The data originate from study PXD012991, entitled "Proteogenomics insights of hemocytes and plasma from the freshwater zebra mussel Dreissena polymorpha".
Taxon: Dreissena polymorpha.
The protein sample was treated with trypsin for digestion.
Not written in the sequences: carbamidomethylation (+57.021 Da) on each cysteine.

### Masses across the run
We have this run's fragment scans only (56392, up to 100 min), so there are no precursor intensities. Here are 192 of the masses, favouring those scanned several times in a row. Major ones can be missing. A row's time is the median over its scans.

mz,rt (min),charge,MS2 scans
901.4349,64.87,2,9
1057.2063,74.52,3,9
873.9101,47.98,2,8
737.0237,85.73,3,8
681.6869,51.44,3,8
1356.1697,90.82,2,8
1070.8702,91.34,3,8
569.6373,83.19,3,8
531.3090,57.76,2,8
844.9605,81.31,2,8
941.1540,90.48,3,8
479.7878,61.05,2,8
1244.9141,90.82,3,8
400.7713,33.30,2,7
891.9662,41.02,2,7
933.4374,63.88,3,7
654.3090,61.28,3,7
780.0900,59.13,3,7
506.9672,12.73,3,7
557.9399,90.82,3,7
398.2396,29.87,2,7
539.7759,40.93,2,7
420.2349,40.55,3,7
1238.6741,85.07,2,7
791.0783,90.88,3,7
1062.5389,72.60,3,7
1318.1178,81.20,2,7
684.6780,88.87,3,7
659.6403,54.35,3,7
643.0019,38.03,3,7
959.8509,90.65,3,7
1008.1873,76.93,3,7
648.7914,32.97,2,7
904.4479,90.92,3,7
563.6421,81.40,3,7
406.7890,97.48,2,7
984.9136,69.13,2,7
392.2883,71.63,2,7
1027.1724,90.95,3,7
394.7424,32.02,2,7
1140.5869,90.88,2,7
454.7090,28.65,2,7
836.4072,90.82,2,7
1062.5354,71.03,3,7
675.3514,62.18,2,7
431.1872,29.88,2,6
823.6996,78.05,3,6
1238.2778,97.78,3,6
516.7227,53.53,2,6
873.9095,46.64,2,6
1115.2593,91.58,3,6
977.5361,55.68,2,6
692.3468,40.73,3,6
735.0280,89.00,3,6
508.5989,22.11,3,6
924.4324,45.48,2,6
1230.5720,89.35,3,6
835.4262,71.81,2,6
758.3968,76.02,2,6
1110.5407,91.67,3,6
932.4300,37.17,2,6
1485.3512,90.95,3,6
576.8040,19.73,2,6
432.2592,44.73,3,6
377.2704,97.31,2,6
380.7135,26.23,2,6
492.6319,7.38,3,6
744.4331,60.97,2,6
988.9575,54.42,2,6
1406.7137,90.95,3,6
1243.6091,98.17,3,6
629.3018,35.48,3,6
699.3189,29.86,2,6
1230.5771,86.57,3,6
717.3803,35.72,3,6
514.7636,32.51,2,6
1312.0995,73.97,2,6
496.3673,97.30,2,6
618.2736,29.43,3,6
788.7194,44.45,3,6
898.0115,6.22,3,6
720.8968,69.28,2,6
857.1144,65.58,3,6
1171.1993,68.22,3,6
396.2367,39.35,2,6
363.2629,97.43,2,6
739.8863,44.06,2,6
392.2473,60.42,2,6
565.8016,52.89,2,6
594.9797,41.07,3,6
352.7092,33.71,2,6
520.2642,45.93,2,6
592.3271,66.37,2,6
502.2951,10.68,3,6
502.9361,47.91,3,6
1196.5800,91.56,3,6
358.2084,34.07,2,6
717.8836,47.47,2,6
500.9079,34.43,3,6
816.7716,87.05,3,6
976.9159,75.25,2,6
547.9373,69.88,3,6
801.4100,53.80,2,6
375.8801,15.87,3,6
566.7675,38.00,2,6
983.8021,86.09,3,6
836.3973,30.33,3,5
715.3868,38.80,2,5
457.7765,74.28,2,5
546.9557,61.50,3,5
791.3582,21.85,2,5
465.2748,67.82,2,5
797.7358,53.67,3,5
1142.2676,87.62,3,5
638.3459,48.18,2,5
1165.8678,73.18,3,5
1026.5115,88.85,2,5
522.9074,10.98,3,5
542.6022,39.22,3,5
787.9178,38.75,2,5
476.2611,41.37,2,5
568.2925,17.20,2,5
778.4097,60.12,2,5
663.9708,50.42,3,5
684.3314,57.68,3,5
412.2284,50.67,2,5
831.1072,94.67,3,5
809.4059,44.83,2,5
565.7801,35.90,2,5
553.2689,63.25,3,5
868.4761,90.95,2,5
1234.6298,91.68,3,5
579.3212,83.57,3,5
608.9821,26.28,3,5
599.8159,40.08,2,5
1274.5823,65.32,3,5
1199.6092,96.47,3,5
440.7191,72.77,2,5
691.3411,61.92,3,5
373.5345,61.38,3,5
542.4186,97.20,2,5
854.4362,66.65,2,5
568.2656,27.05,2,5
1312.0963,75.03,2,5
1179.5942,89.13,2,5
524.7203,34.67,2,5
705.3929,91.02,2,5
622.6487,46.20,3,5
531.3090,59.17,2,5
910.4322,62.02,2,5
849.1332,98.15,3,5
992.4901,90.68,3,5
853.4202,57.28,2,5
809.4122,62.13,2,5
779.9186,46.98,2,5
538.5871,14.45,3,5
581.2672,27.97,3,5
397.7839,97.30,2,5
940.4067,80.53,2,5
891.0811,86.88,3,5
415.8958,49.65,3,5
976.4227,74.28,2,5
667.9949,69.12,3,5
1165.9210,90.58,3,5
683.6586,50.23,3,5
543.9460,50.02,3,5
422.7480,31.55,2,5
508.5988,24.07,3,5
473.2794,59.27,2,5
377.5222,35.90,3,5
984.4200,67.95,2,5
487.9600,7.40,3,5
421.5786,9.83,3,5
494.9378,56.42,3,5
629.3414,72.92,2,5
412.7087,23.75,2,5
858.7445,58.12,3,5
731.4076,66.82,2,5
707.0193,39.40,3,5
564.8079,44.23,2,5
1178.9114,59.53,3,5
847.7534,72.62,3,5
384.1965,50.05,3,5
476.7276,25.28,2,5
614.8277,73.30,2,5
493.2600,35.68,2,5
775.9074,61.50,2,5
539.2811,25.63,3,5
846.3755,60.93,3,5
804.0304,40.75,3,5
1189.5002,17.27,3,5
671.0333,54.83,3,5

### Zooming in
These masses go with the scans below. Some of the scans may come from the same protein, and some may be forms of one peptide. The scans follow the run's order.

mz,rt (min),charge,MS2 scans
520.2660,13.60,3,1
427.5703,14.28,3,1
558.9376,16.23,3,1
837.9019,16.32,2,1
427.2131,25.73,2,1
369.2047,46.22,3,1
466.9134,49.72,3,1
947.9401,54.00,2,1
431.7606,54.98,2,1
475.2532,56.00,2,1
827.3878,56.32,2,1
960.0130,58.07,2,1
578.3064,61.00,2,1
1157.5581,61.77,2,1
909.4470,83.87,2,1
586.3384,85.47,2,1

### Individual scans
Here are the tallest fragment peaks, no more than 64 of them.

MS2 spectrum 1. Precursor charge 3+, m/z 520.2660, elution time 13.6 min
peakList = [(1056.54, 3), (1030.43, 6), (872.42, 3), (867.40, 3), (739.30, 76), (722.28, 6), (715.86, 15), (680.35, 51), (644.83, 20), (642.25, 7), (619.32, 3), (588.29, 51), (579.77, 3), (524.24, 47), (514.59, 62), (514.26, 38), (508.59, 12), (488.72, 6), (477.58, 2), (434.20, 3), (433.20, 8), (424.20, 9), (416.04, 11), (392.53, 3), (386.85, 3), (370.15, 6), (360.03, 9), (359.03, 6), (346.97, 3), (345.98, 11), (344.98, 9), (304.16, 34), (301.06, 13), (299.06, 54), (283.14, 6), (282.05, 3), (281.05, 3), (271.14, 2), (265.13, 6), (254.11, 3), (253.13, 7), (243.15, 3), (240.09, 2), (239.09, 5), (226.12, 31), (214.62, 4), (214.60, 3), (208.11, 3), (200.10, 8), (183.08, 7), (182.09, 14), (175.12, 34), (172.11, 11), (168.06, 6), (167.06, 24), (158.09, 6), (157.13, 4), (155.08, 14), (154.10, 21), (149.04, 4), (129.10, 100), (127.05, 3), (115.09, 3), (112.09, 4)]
Proposed peptide: QAALKAEREEEER
Reliability: high
Other possibilities: none
Protein: Nuclear migration protein nudC (DPMN_055280, A0A9D4HQI4)
Identified fragments: 112.09: imm. R-NH3; 158.09: y1-NH3; 172.11: a2; 175.12: y1; 182.09: b2-H2O; 183.08: b2-NH3; 200.10: b2; 243.15: a3; 253.13: b3-H2O; 254.11: b3-NH3; 271.14: b3; 304.16: y2; 424.20: y6²⁺; 433.20: y3; 477.58: y12³⁺; 488.72: y7²⁺; 514.26: precursor-H2O³⁺; 514.59: precursor-NH3³⁺; 524.24: y8²⁺; 579.77: y9-NH3²⁺; 588.29: y9²⁺; 619.32: b11-H2O²⁺; 644.83: y10²⁺; 680.35: y11²⁺; 715.86: y12²⁺; 1030.43: y8-NH3

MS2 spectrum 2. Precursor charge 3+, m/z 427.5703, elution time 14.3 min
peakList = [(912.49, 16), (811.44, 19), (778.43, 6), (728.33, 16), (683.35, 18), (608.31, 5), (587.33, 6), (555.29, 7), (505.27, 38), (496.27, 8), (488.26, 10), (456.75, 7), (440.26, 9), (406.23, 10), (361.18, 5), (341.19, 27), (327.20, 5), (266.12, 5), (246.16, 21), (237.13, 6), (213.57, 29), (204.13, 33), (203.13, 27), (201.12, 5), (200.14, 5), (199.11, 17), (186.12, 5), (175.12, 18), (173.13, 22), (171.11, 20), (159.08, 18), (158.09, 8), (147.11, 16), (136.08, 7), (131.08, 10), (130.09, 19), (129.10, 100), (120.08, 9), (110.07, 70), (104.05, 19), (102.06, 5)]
Proposed peptide: ASIPTKQDVHGK
Reliability: high
Other possibilities: none
Protein: Uncharacterized protein (DPMN_018825, A0A9D4NHA9)
Identified fragments: 110.07: imm. H; 129.10: y1-H2O; 130.09: y1-NH3; 131.08: a2; 147.11: y1; 159.08: b2; 171.11: internal-PT-CO; 173.13: internal-SI-CO; 186.12: y2-H2O; 199.11: internal-PT; 201.12: internal-SI; 204.13: y2; 237.13: internal-VH; 327.20: internal-PTK; 341.19: y3; 406.23: y7²⁺; 440.26: y4; 456.75: y8²⁺; 496.27: y9-H2O²⁺; 505.27: y9²⁺; 555.29: y5; 683.35: y6; 811.44: y7; 912.49: y8

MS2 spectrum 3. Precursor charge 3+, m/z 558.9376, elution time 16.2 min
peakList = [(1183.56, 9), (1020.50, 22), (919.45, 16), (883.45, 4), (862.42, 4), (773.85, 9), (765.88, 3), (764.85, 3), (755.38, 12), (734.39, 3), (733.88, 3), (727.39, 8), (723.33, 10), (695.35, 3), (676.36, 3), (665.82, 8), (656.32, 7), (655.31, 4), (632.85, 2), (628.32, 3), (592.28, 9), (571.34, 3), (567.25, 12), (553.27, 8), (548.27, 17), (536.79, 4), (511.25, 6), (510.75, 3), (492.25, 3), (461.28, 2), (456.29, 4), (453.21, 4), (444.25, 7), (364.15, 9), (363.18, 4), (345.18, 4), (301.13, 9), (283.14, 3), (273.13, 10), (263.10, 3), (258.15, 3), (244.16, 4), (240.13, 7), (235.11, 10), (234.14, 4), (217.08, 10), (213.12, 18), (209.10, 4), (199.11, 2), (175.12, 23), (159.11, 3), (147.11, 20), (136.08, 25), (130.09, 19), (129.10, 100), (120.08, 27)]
Proposed peptide: KTDFYTGGEKGQSEK
Reliability: high
Other possibilities: none
Protein: Nuclear migration protein nudC (DPMN_055280, A0A9D4HQI4)
Identified fragments: 120.08: imm. F; 129.10: y1-H2O; 130.09: y1-NH3; 136.08: imm. Y; 147.11: y1; 213.12: b2-NH3; 217.08: internal-TD; 235.11: internal-DF-CO; 258.15: y2-H2O; 263.10: internal-DF; 345.18: b3; 363.18: y3; 364.15: internal-TDF; 492.25: b4; 510.75: y10²⁺; 548.27: y5; 553.27: precursor-NH3³⁺; 592.28: y11²⁺; 655.31: b5; 665.82: y12²⁺; 676.36: y6; 723.33: y13²⁺; 764.85: b14²⁺; 773.85: y14²⁺; 862.42: y8; 919.45: y9; 1020.50: y10; 1183.56: y11

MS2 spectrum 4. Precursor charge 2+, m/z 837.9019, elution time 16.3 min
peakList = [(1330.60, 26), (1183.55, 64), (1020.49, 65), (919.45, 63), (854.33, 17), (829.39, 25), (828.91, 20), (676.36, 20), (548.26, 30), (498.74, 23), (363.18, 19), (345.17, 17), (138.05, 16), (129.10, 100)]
The same neutral mass as scan 3, at another charge and at about the same time. The peaks in common include that scan's b3, y3, y5, y6, y9, y10 and y11.
Proposed peptide: KTDFYTGGEKGQSEK
Reliability: high
Other possibilities: none
Protein: Nuclear migration protein nudC (DPMN_055280, A0A9D4HQI4)
Identified fragments: 129.10: y1-H2O; 345.17: b3; 363.18: y3; 548.26: y5; 676.36: y6; 828.91: precursor-H2O²⁺; 829.39: precursor-NH3²⁺; 919.45: y9; 1020.49: y10; 1183.55: y11; 1330.60: y12

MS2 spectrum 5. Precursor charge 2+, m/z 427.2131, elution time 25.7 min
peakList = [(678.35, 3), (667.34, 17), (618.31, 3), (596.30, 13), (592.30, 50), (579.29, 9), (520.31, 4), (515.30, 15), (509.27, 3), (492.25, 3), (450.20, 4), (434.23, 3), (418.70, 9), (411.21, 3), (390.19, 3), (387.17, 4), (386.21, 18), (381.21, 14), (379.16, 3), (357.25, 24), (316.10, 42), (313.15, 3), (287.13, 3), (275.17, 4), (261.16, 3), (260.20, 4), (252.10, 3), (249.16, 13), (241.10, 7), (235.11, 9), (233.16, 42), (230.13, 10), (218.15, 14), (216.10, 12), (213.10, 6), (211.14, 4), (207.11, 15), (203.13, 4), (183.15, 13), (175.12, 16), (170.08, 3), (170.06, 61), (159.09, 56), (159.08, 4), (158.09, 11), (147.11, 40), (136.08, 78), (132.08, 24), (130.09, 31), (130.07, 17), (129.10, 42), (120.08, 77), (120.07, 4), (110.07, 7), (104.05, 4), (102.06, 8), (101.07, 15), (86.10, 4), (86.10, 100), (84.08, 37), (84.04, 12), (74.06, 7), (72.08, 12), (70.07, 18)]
Proposed peptide: WASQYAK
Reliability: high
Other possibilities: none
Protein: Uncharacterized protein (DPMN_018825, A0A9D4NHA9)
Identified fragments: 84.04: imm. Q-NH3; 84.08: imm. K-NH3; 101.07: imm. Q; 129.10: y1-H2O; 130.09: y1-NH3; 136.08: imm. Y; 147.11: y1; 159.09: imm. W; 218.15: y2; 230.13: a2; 287.13: internal-ASQ; 379.16: internal-SQY; 381.21: y3; 418.70: precursor-NH3²⁺; 450.20: internal-ASQY; 492.25: y4-NH3; 509.27: y4; 596.30: y5; 667.34: y6

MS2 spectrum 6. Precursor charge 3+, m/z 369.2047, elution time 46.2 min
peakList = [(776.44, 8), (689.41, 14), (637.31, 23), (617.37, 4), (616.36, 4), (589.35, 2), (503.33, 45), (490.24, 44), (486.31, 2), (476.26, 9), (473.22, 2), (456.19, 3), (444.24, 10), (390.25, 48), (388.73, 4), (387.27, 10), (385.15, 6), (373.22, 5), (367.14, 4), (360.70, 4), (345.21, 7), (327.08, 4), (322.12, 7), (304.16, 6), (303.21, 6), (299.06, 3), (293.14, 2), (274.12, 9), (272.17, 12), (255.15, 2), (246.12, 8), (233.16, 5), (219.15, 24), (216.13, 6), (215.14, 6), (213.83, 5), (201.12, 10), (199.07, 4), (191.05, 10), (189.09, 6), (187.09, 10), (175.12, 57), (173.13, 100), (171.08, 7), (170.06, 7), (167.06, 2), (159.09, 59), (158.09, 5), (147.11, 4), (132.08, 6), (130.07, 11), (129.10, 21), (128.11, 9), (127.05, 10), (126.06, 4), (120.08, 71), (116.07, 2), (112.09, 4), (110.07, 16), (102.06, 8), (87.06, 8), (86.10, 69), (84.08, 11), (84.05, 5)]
Proposed peptide: SLESWISKR
Reliability: high
Other possibilities: none
Protein: Uncharacterized protein (DPMN_018825, A0A9D4NHA9)
Identified fragments: 84.05: imm. E-H2O; 84.08: imm. K-NH3; 86.10: imm. L/I; 102.06: imm. E; 112.09: imm. R-NH3; 158.09: y1-NH3; 159.09: imm. W; 173.13: a2; 175.12: y1; 201.12: b2; 216.13: internal-SK; 246.12: internal-SW-CO; 274.12: internal-SW; 303.21: y2; 345.21: y5²⁺; 373.22: y3-NH3; 388.73: y6²⁺; 390.25: y3; 444.24: y7-H2O²⁺; 486.31: y4-NH3; 503.33: y4; 689.41: y5; 776.44: y6

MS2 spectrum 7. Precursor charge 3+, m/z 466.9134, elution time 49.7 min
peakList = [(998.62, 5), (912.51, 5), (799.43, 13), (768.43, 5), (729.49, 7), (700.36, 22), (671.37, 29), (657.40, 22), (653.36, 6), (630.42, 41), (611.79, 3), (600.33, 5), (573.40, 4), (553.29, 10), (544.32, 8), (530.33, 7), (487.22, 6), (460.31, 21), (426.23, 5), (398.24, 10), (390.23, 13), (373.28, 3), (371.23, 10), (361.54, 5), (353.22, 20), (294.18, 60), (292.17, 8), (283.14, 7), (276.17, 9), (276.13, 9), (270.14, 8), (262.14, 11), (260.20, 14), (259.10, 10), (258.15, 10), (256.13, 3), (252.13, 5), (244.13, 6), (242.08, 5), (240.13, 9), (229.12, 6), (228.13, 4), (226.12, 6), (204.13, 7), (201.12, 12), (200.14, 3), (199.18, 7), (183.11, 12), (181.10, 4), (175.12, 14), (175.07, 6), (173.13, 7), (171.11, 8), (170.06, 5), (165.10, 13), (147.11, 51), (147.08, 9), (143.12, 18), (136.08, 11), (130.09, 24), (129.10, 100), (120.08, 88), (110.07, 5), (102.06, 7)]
Proposed peptide: LDGSNLVFYKDK
Reliability: high
Other possibilities: none
Protein: Uncharacterized protein (DPMN_018825, A0A9D4NHA9)
Identified fragments: 120.08: imm. F; 129.10: y1-H2O; 130.09: y1-NH3; 136.08: imm. Y; 147.11: y1; 201.12: a2; 229.12: b2; 244.13: y2-H2O; 258.15: a3; 259.10: internal-GSN; 262.14: y2; 390.23: y3; 487.22: b5; 553.29: y4; 700.36: y5; 799.43: y6; 912.51: y7
Probably mixed in: SSVKPTAVGISLIK/3 at m/z 467.29, with 175.07: b2; 260.20: y2; 373.28: y3; 460.31: y4; 573.40: y5; 600.33: b6; 630.42: y6; 671.37: b7; 729.49: y7; 998.62: y10

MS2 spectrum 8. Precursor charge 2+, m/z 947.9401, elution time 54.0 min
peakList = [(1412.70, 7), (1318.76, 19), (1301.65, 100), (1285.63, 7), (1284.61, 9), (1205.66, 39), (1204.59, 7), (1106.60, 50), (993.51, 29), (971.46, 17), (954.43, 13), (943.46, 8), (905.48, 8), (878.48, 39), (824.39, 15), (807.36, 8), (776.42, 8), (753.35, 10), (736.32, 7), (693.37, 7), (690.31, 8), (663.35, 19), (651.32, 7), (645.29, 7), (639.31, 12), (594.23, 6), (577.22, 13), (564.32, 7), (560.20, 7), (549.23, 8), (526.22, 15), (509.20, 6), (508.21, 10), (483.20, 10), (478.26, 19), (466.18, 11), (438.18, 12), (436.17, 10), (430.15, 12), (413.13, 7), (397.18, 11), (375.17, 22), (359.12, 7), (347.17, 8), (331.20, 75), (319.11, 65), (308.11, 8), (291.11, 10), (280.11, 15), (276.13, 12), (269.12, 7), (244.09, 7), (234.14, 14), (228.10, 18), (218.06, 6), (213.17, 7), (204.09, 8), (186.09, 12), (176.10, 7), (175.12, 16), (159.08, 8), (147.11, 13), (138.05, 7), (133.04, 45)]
Proposed peptide: TGCFQPGNQEINAFPSK
Reliability: high
Other possibilities: none
Protein: Uncharacterized protein (DPMN_162994, A0A9D4EVX8)
Identified fragments: 133.04: imm. C(cam); 147.11: y1; 159.08: b2; 234.14: y2; 269.12: internal-PGN; 291.11: a3; 319.11: b3; 331.20: y3; 397.18: internal-QPGN; 436.17: internal-CFQ; 438.18: a4; 466.18: b4; 478.26: y4; 526.22: internal-PGNQE; 594.23: b5; 639.31: internal-PGNQEI; 651.32: y12²⁺; 663.35: y6; 776.42: y7; 905.48: y8; 1204.59: y11; 1284.61: y12-NH3; 1301.65: y12

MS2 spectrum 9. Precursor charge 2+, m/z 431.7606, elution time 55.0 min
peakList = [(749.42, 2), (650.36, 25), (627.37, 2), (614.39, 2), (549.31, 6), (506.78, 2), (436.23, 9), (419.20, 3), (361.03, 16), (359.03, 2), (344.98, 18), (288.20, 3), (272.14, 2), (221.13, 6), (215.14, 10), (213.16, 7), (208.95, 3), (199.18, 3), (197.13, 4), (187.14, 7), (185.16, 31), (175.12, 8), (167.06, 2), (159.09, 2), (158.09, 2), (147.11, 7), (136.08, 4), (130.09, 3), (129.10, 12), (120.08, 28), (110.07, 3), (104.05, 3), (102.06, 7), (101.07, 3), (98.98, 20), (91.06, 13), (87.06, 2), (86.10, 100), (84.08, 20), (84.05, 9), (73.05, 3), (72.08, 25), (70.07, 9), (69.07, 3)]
Proposed peptide: LVTIFNR
Reliability: fairly high
Other possibilities: none
Protein: Protein kinase domain-containing protein (DPMN_040705, A0A9D4CVI7)
Identified fragments: 72.08: imm. V; 86.10: imm. L/I; 87.06: imm. N; 120.08: imm. F; 158.09: y1-NH3; 175.12: y1; 185.16: a2; 187.14: internal-TI-CO; 197.13: internal-TI-H2O; 213.16: b2; 215.14: internal-TI; 272.14: y2-NH3; 419.20: y3-NH3; 436.23: y3; 549.31: y4; 650.36: y5; 749.42: y6

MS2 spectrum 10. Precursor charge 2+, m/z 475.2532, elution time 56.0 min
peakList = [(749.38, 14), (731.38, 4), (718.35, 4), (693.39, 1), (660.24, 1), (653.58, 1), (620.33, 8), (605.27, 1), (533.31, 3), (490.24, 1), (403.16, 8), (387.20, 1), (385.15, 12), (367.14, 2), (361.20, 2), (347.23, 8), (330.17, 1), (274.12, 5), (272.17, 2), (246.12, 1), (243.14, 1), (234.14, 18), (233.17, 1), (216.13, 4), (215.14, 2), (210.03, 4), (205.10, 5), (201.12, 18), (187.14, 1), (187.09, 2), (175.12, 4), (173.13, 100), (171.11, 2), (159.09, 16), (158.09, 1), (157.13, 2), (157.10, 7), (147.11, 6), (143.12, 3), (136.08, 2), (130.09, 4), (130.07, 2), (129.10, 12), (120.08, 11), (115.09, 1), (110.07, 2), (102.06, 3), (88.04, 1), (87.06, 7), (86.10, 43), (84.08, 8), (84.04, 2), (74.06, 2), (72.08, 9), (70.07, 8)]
Against scan 6, the neutral mass is about 156.10 Da lighter. Recurring here: scan 6's b2. Shifted by that mass: that scan's y2 to 147.11 (y1 here), y3 to 234.14 (y2 here), y4 to 347.23 (y3 here), y5 to 533.31 (y4 here), y6 to 620.33 (y5 here).
Proposed peptide: SLESWISK
Reliability: high
Other possibilities: none
Protein: Uncharacterized protein (DPMN_018825, A0A9D4NHA9)
Identified fragments: 84.04: imm. E-H2O; 84.08: imm. K-NH3; 86.10: imm. L/I; 102.06: imm. E; 129.10: y1-H2O; 130.09: y1-NH3; 147.11: y1; 159.09: imm. W; 173.13: a2; 201.12: b2; 215.14: internal-LE-CO; 216.13: y2-H2O; 234.14: y2; 243.14: internal-LE; 246.12: internal-SW-CO; 274.12: internal-SW; 330.17: b3; 347.23: y3; 385.15: internal-ESW-H2O; 387.20: internal-SWI; 403.16: internal-ESW; 533.31: y4; 620.33: y5; 731.38: y6-H2O; 749.38: y6

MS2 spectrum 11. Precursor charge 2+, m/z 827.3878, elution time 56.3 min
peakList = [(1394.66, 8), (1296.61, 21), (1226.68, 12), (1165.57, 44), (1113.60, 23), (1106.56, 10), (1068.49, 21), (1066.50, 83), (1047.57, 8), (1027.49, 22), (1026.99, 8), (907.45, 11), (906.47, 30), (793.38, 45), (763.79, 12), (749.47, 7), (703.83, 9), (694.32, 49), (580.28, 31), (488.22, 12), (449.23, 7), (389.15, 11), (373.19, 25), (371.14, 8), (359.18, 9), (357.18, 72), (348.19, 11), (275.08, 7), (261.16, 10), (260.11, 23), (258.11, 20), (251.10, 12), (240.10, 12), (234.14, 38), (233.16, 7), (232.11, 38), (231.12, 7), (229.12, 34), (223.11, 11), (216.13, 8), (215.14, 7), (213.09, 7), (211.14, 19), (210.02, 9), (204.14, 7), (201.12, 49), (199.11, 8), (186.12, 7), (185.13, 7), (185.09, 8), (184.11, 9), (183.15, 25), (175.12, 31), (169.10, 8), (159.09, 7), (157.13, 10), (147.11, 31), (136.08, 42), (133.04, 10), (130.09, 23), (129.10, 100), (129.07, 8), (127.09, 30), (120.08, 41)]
Proposed peptide: VEQMVCLVNCSVSK as its M+1 isotope
Reliability: fairly high
Other possibilities: none
Protein: Uncharacterized protein (DPMN_018825, A0A9D4NHA9)
Identified fragments: 129.10: y1-H2O; 130.09: y1-NH3; 133.04: imm. C(cam); 147.11: y1; 201.12: a2; 216.13: y2-H2O; 229.12: b2; 231.12: internal-MV; 232.11: internal-QM-CO; 234.14: y2; 240.10: internal-EQ-H2O; 258.11: internal-EQ; 260.11: internal-QM; 275.08: internal-NC; 357.18: b3; 359.18: internal-QMV; 371.14: internal-EQM-H2O; 373.19: internal-VCL; 389.15: internal-EQM; 488.22: b4; 580.28: y5; 694.32: y6; 703.83: y12-H2O²⁺; 793.38: y7; 906.47: y8; 1066.50: y9; 1165.57: y10; 1296.61: y11

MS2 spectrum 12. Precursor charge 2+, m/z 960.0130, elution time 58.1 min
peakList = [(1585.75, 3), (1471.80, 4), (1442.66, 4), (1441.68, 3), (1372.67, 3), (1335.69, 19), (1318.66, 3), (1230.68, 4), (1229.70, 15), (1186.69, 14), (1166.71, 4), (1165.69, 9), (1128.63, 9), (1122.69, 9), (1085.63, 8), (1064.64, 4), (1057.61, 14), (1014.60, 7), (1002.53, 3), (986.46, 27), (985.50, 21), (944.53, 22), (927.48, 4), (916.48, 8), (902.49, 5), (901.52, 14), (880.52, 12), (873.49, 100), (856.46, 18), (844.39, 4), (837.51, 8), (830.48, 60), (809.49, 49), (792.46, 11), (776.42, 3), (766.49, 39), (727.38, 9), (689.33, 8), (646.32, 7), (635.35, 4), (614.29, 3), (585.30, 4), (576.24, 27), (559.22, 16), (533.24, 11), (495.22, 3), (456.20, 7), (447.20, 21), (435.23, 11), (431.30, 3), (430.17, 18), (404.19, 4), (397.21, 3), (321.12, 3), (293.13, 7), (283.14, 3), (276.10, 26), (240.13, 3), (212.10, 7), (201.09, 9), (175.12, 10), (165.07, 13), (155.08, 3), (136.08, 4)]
Proposed peptide: not identified

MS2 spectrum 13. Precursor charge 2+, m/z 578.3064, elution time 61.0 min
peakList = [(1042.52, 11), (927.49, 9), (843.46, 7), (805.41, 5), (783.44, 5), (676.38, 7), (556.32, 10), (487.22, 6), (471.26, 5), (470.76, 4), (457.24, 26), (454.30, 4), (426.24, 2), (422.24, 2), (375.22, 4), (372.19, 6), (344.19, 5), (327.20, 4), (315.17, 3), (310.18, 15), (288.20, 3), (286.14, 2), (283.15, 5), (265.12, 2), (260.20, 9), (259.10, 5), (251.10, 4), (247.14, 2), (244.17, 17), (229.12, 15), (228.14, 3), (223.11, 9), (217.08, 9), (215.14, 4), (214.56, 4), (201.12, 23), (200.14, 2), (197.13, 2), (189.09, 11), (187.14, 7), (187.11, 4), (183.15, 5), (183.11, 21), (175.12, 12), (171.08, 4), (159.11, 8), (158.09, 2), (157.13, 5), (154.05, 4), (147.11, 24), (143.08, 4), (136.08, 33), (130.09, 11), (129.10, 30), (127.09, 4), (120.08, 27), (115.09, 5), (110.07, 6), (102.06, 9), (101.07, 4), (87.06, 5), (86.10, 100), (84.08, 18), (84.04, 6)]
Against scan 7, this peptide measures about 243.12 Da lighter. Recurring here: scan 7's b2, b5 and y1. Moved by the same mass: that scan's y4 to 310.18 (y2 here), y5 to 457.24 (y3 here), y6 to 556.32 (y4 here).
Proposed peptide: LDGSNLVFYK
Reliability: high
Other possibilities: none
Protein: Uncharacterized protein (DPMN_018825, A0A9D4NHA9)
Identified fragments: 84.08: imm. K-NH3; 86.10: imm. L/I; 87.06: imm. N; 120.08: imm. F; 129.10: y1-H2O; 130.09: y1-NH3; 136.08: imm. Y; 147.11: y1; 200.14: internal-NL-CO; 201.12: a2; 228.14: internal-NL; 229.12: b2; 247.14: internal-VF; 259.10: internal-GSN; 286.14: b3; 310.18: y2; 315.17: internal-SNL; 327.20: internal-NLV; 372.19: internal-GSNL; 457.24: y3; 487.22: b5; 556.32: y4; 783.44: y6; 927.49: y8; 1042.52: y9

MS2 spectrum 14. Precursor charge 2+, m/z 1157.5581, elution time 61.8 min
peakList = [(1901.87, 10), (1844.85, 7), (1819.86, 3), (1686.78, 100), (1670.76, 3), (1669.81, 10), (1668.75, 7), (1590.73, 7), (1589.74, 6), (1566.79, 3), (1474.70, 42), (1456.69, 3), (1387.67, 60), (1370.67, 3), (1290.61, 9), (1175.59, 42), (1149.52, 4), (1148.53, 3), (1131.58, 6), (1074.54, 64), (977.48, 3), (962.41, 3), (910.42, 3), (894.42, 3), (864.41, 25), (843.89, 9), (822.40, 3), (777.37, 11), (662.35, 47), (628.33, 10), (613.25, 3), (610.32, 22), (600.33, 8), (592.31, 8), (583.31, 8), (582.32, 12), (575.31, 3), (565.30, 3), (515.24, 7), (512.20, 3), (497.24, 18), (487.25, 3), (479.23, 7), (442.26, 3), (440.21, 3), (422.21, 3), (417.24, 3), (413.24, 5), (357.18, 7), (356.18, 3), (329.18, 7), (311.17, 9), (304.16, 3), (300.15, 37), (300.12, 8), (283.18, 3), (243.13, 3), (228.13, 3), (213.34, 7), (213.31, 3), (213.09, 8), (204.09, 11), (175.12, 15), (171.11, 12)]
Proposed peptide: IGELGGTPDSPDTPISDSGTLER
Reliability: high
Other possibilities: none
Protein: Uncharacterized protein (DPMN_018825, A0A9D4NHA9)
Identified fragments: 171.11: b2; 175.12: y1; 213.09: internal-PD; 228.13: internal-LGG; 243.13: internal-EL; 300.12: internal-PDS; 300.15: b3; 304.16: y2; 329.18: internal-LGGT; 357.18: internal-GELG; 413.24: b4; 417.24: y3; 512.20: internal-PDSPD; 575.31: y5; 600.33: a7; 610.32: b7-H2O; 613.25: internal-PDSPDT; 628.33: b7; 662.35: y6; 777.37: y7; 822.40: b9-H2O; 843.89: y16²⁺; 864.41: y8; 894.42: y17²⁺; 977.48: y9; 1074.54: y10; 1175.59: y11; 1290.61: y12; 1387.67: y13; 1456.69: y14-H2O; 1474.70: y14; 1589.74: y15; 1590.73: y15 M+1; 1668.75: y16-H2O; 1686.78: y16; 1844.85: y18; 1901.87: y19

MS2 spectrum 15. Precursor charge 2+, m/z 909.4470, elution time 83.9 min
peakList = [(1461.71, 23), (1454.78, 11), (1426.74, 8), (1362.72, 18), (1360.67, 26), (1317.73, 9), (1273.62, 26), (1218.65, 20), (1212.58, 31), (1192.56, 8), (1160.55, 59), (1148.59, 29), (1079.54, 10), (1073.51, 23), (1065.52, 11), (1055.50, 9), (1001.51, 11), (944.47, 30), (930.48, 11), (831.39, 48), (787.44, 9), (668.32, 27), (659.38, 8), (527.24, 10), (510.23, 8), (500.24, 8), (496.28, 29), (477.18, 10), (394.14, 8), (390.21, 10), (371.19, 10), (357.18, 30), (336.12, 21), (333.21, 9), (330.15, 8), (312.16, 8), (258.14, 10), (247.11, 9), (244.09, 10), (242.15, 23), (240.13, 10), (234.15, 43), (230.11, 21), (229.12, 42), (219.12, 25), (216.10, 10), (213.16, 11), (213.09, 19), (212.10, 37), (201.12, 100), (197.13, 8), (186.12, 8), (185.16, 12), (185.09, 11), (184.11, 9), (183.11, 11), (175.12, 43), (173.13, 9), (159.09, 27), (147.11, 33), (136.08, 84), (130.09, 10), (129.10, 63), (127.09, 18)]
Proposed peptide: DLQTSLSELYGDYVSK
Reliability: high
Other possibilities: none
Protein: Protein kinase domain-containing protein (DPMN_040705, A0A9D4CVI7)
Identified fragments: 129.10: y1-H2O; 130.09: y1-NH3; 136.08: imm. Y; 147.11: y1; 201.12: a2; 212.10: internal-QT-H2O; 229.12: b2; 230.11: internal-QT; 234.15: y2; 242.15: internal-LQ; 333.21: y3; 336.12: internal-YGD; 357.18: b3; 496.28: y4; 527.24: b5-H2O; 668.32: y6; 831.39: y7; 944.47: y8; 1055.50: y9-H2O; 1073.51: y9; 1160.55: y10; 1273.62: y11; 1360.67: y12; 1461.71: y13

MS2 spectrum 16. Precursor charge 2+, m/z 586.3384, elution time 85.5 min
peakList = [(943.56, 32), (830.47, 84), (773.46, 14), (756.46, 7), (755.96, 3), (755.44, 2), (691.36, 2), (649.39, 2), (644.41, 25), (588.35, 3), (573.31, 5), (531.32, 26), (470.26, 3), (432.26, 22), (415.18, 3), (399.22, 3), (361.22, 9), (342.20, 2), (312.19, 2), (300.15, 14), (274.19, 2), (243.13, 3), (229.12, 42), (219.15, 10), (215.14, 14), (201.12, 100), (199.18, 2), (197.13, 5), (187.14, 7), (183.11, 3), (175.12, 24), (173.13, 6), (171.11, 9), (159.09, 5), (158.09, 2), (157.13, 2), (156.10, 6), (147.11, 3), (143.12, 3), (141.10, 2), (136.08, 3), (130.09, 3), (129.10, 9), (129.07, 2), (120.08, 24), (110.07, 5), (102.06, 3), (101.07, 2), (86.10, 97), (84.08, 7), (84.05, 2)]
Proposed peptide: DIIGELVASVR
Reliability: high
Other possibilities: none
Protein: alpha-L-fucosidase (DPMN_120771, A0A9D4GP93)
Identified fragments: 84.05: imm. E-H2O; 86.10: imm. L/I; 102.06: imm. E; 143.12: internal-IG-CO; 158.09: y1-NH3; 171.11: internal-IG; 175.12: y1; 201.12: a2; 215.14: internal-EL-CO; 229.12: b2; 243.13: internal-EL; 274.19: y2; 300.15: internal-IGE; 342.20: b3; 361.22: y3; 399.22: b4; 432.26: y4; 531.32: y5; 644.41: y6; 755.44: y7-H2O; 773.46: y7; 830.47: y8; 943.56: y9

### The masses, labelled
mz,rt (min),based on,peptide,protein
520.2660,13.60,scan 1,QAALKAEREEEER,Nuclear migration protein nudC (A0A9D4HQI4)
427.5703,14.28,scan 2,ASIPTKQDVHGK,Uncharacterized protein (A0A9D4NHA9)
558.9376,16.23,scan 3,KTDFYTGGEKGQSEK,Nuclear migration protein nudC (A0A9D4HQI4)
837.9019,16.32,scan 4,KTDFYTGGEKGQSEK,Nuclear migration protein nudC (A0A9D4HQI4)
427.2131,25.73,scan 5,WASQYAK,Uncharacterized protein (A0A9D4NHA9)
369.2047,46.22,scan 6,SLESWISKR,Uncharacterized protein (A0A9D4NHA9)
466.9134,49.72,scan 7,LDGSNLVFYKDK,Uncharacterized protein (A0A9D4NHA9)
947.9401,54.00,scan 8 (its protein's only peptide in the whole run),TGCFQPGNQEINAFPSK,Uncharacterized protein (A0A9D4EVX8) (rests on one peptide)
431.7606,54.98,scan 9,LVTIFNR,Protein kinase domain-containing protein (A0A9D4CVI7)
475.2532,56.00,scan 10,SLESWISK,Uncharacterized protein (A0A9D4NHA9)
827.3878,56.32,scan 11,VEQMVCLVNCSVSK as its M+1 isotope,Uncharacterized protein (A0A9D4NHA9)
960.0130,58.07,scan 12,unassigned,-
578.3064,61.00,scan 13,LDGSNLVFYK,Uncharacterized protein (A0A9D4NHA9)
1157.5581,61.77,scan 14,IGELGGTPDSPDTPISDSGTLER,Uncharacterized protein (A0A9D4NHA9)
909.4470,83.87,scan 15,DLQTSLSELYGDYVSK,Protein kinase domain-containing protein (A0A9D4CVI7)
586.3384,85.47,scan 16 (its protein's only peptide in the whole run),DIIGELVASVR,alpha-L-fucosidase (A0A9D4GP93) (rests on one peptide)

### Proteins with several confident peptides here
- Scans 1, 3 and 4: 2 peptides of Nuclear migration protein nudC (DPMN_055280, A0A9D4HQI4). These scans cover residues 36-50 and 67-79 of its 338 residues.
- Scans 2, 5, 6, 7, 10, 11, 13 and 14: 8 peptides of Uncharacterized protein (DPMN_018825, A0A9D4NHA9). These scans cover residues 17-35, 37-62, 104-126 and 133-141 of its 351 residues.
- Scans 9 and 15: 2 peptides of Protein kinase domain-containing protein (DPMN_040705, A0A9D4CVI7). These scans cover residues 281-296 and 460-466 of its 1223 residues.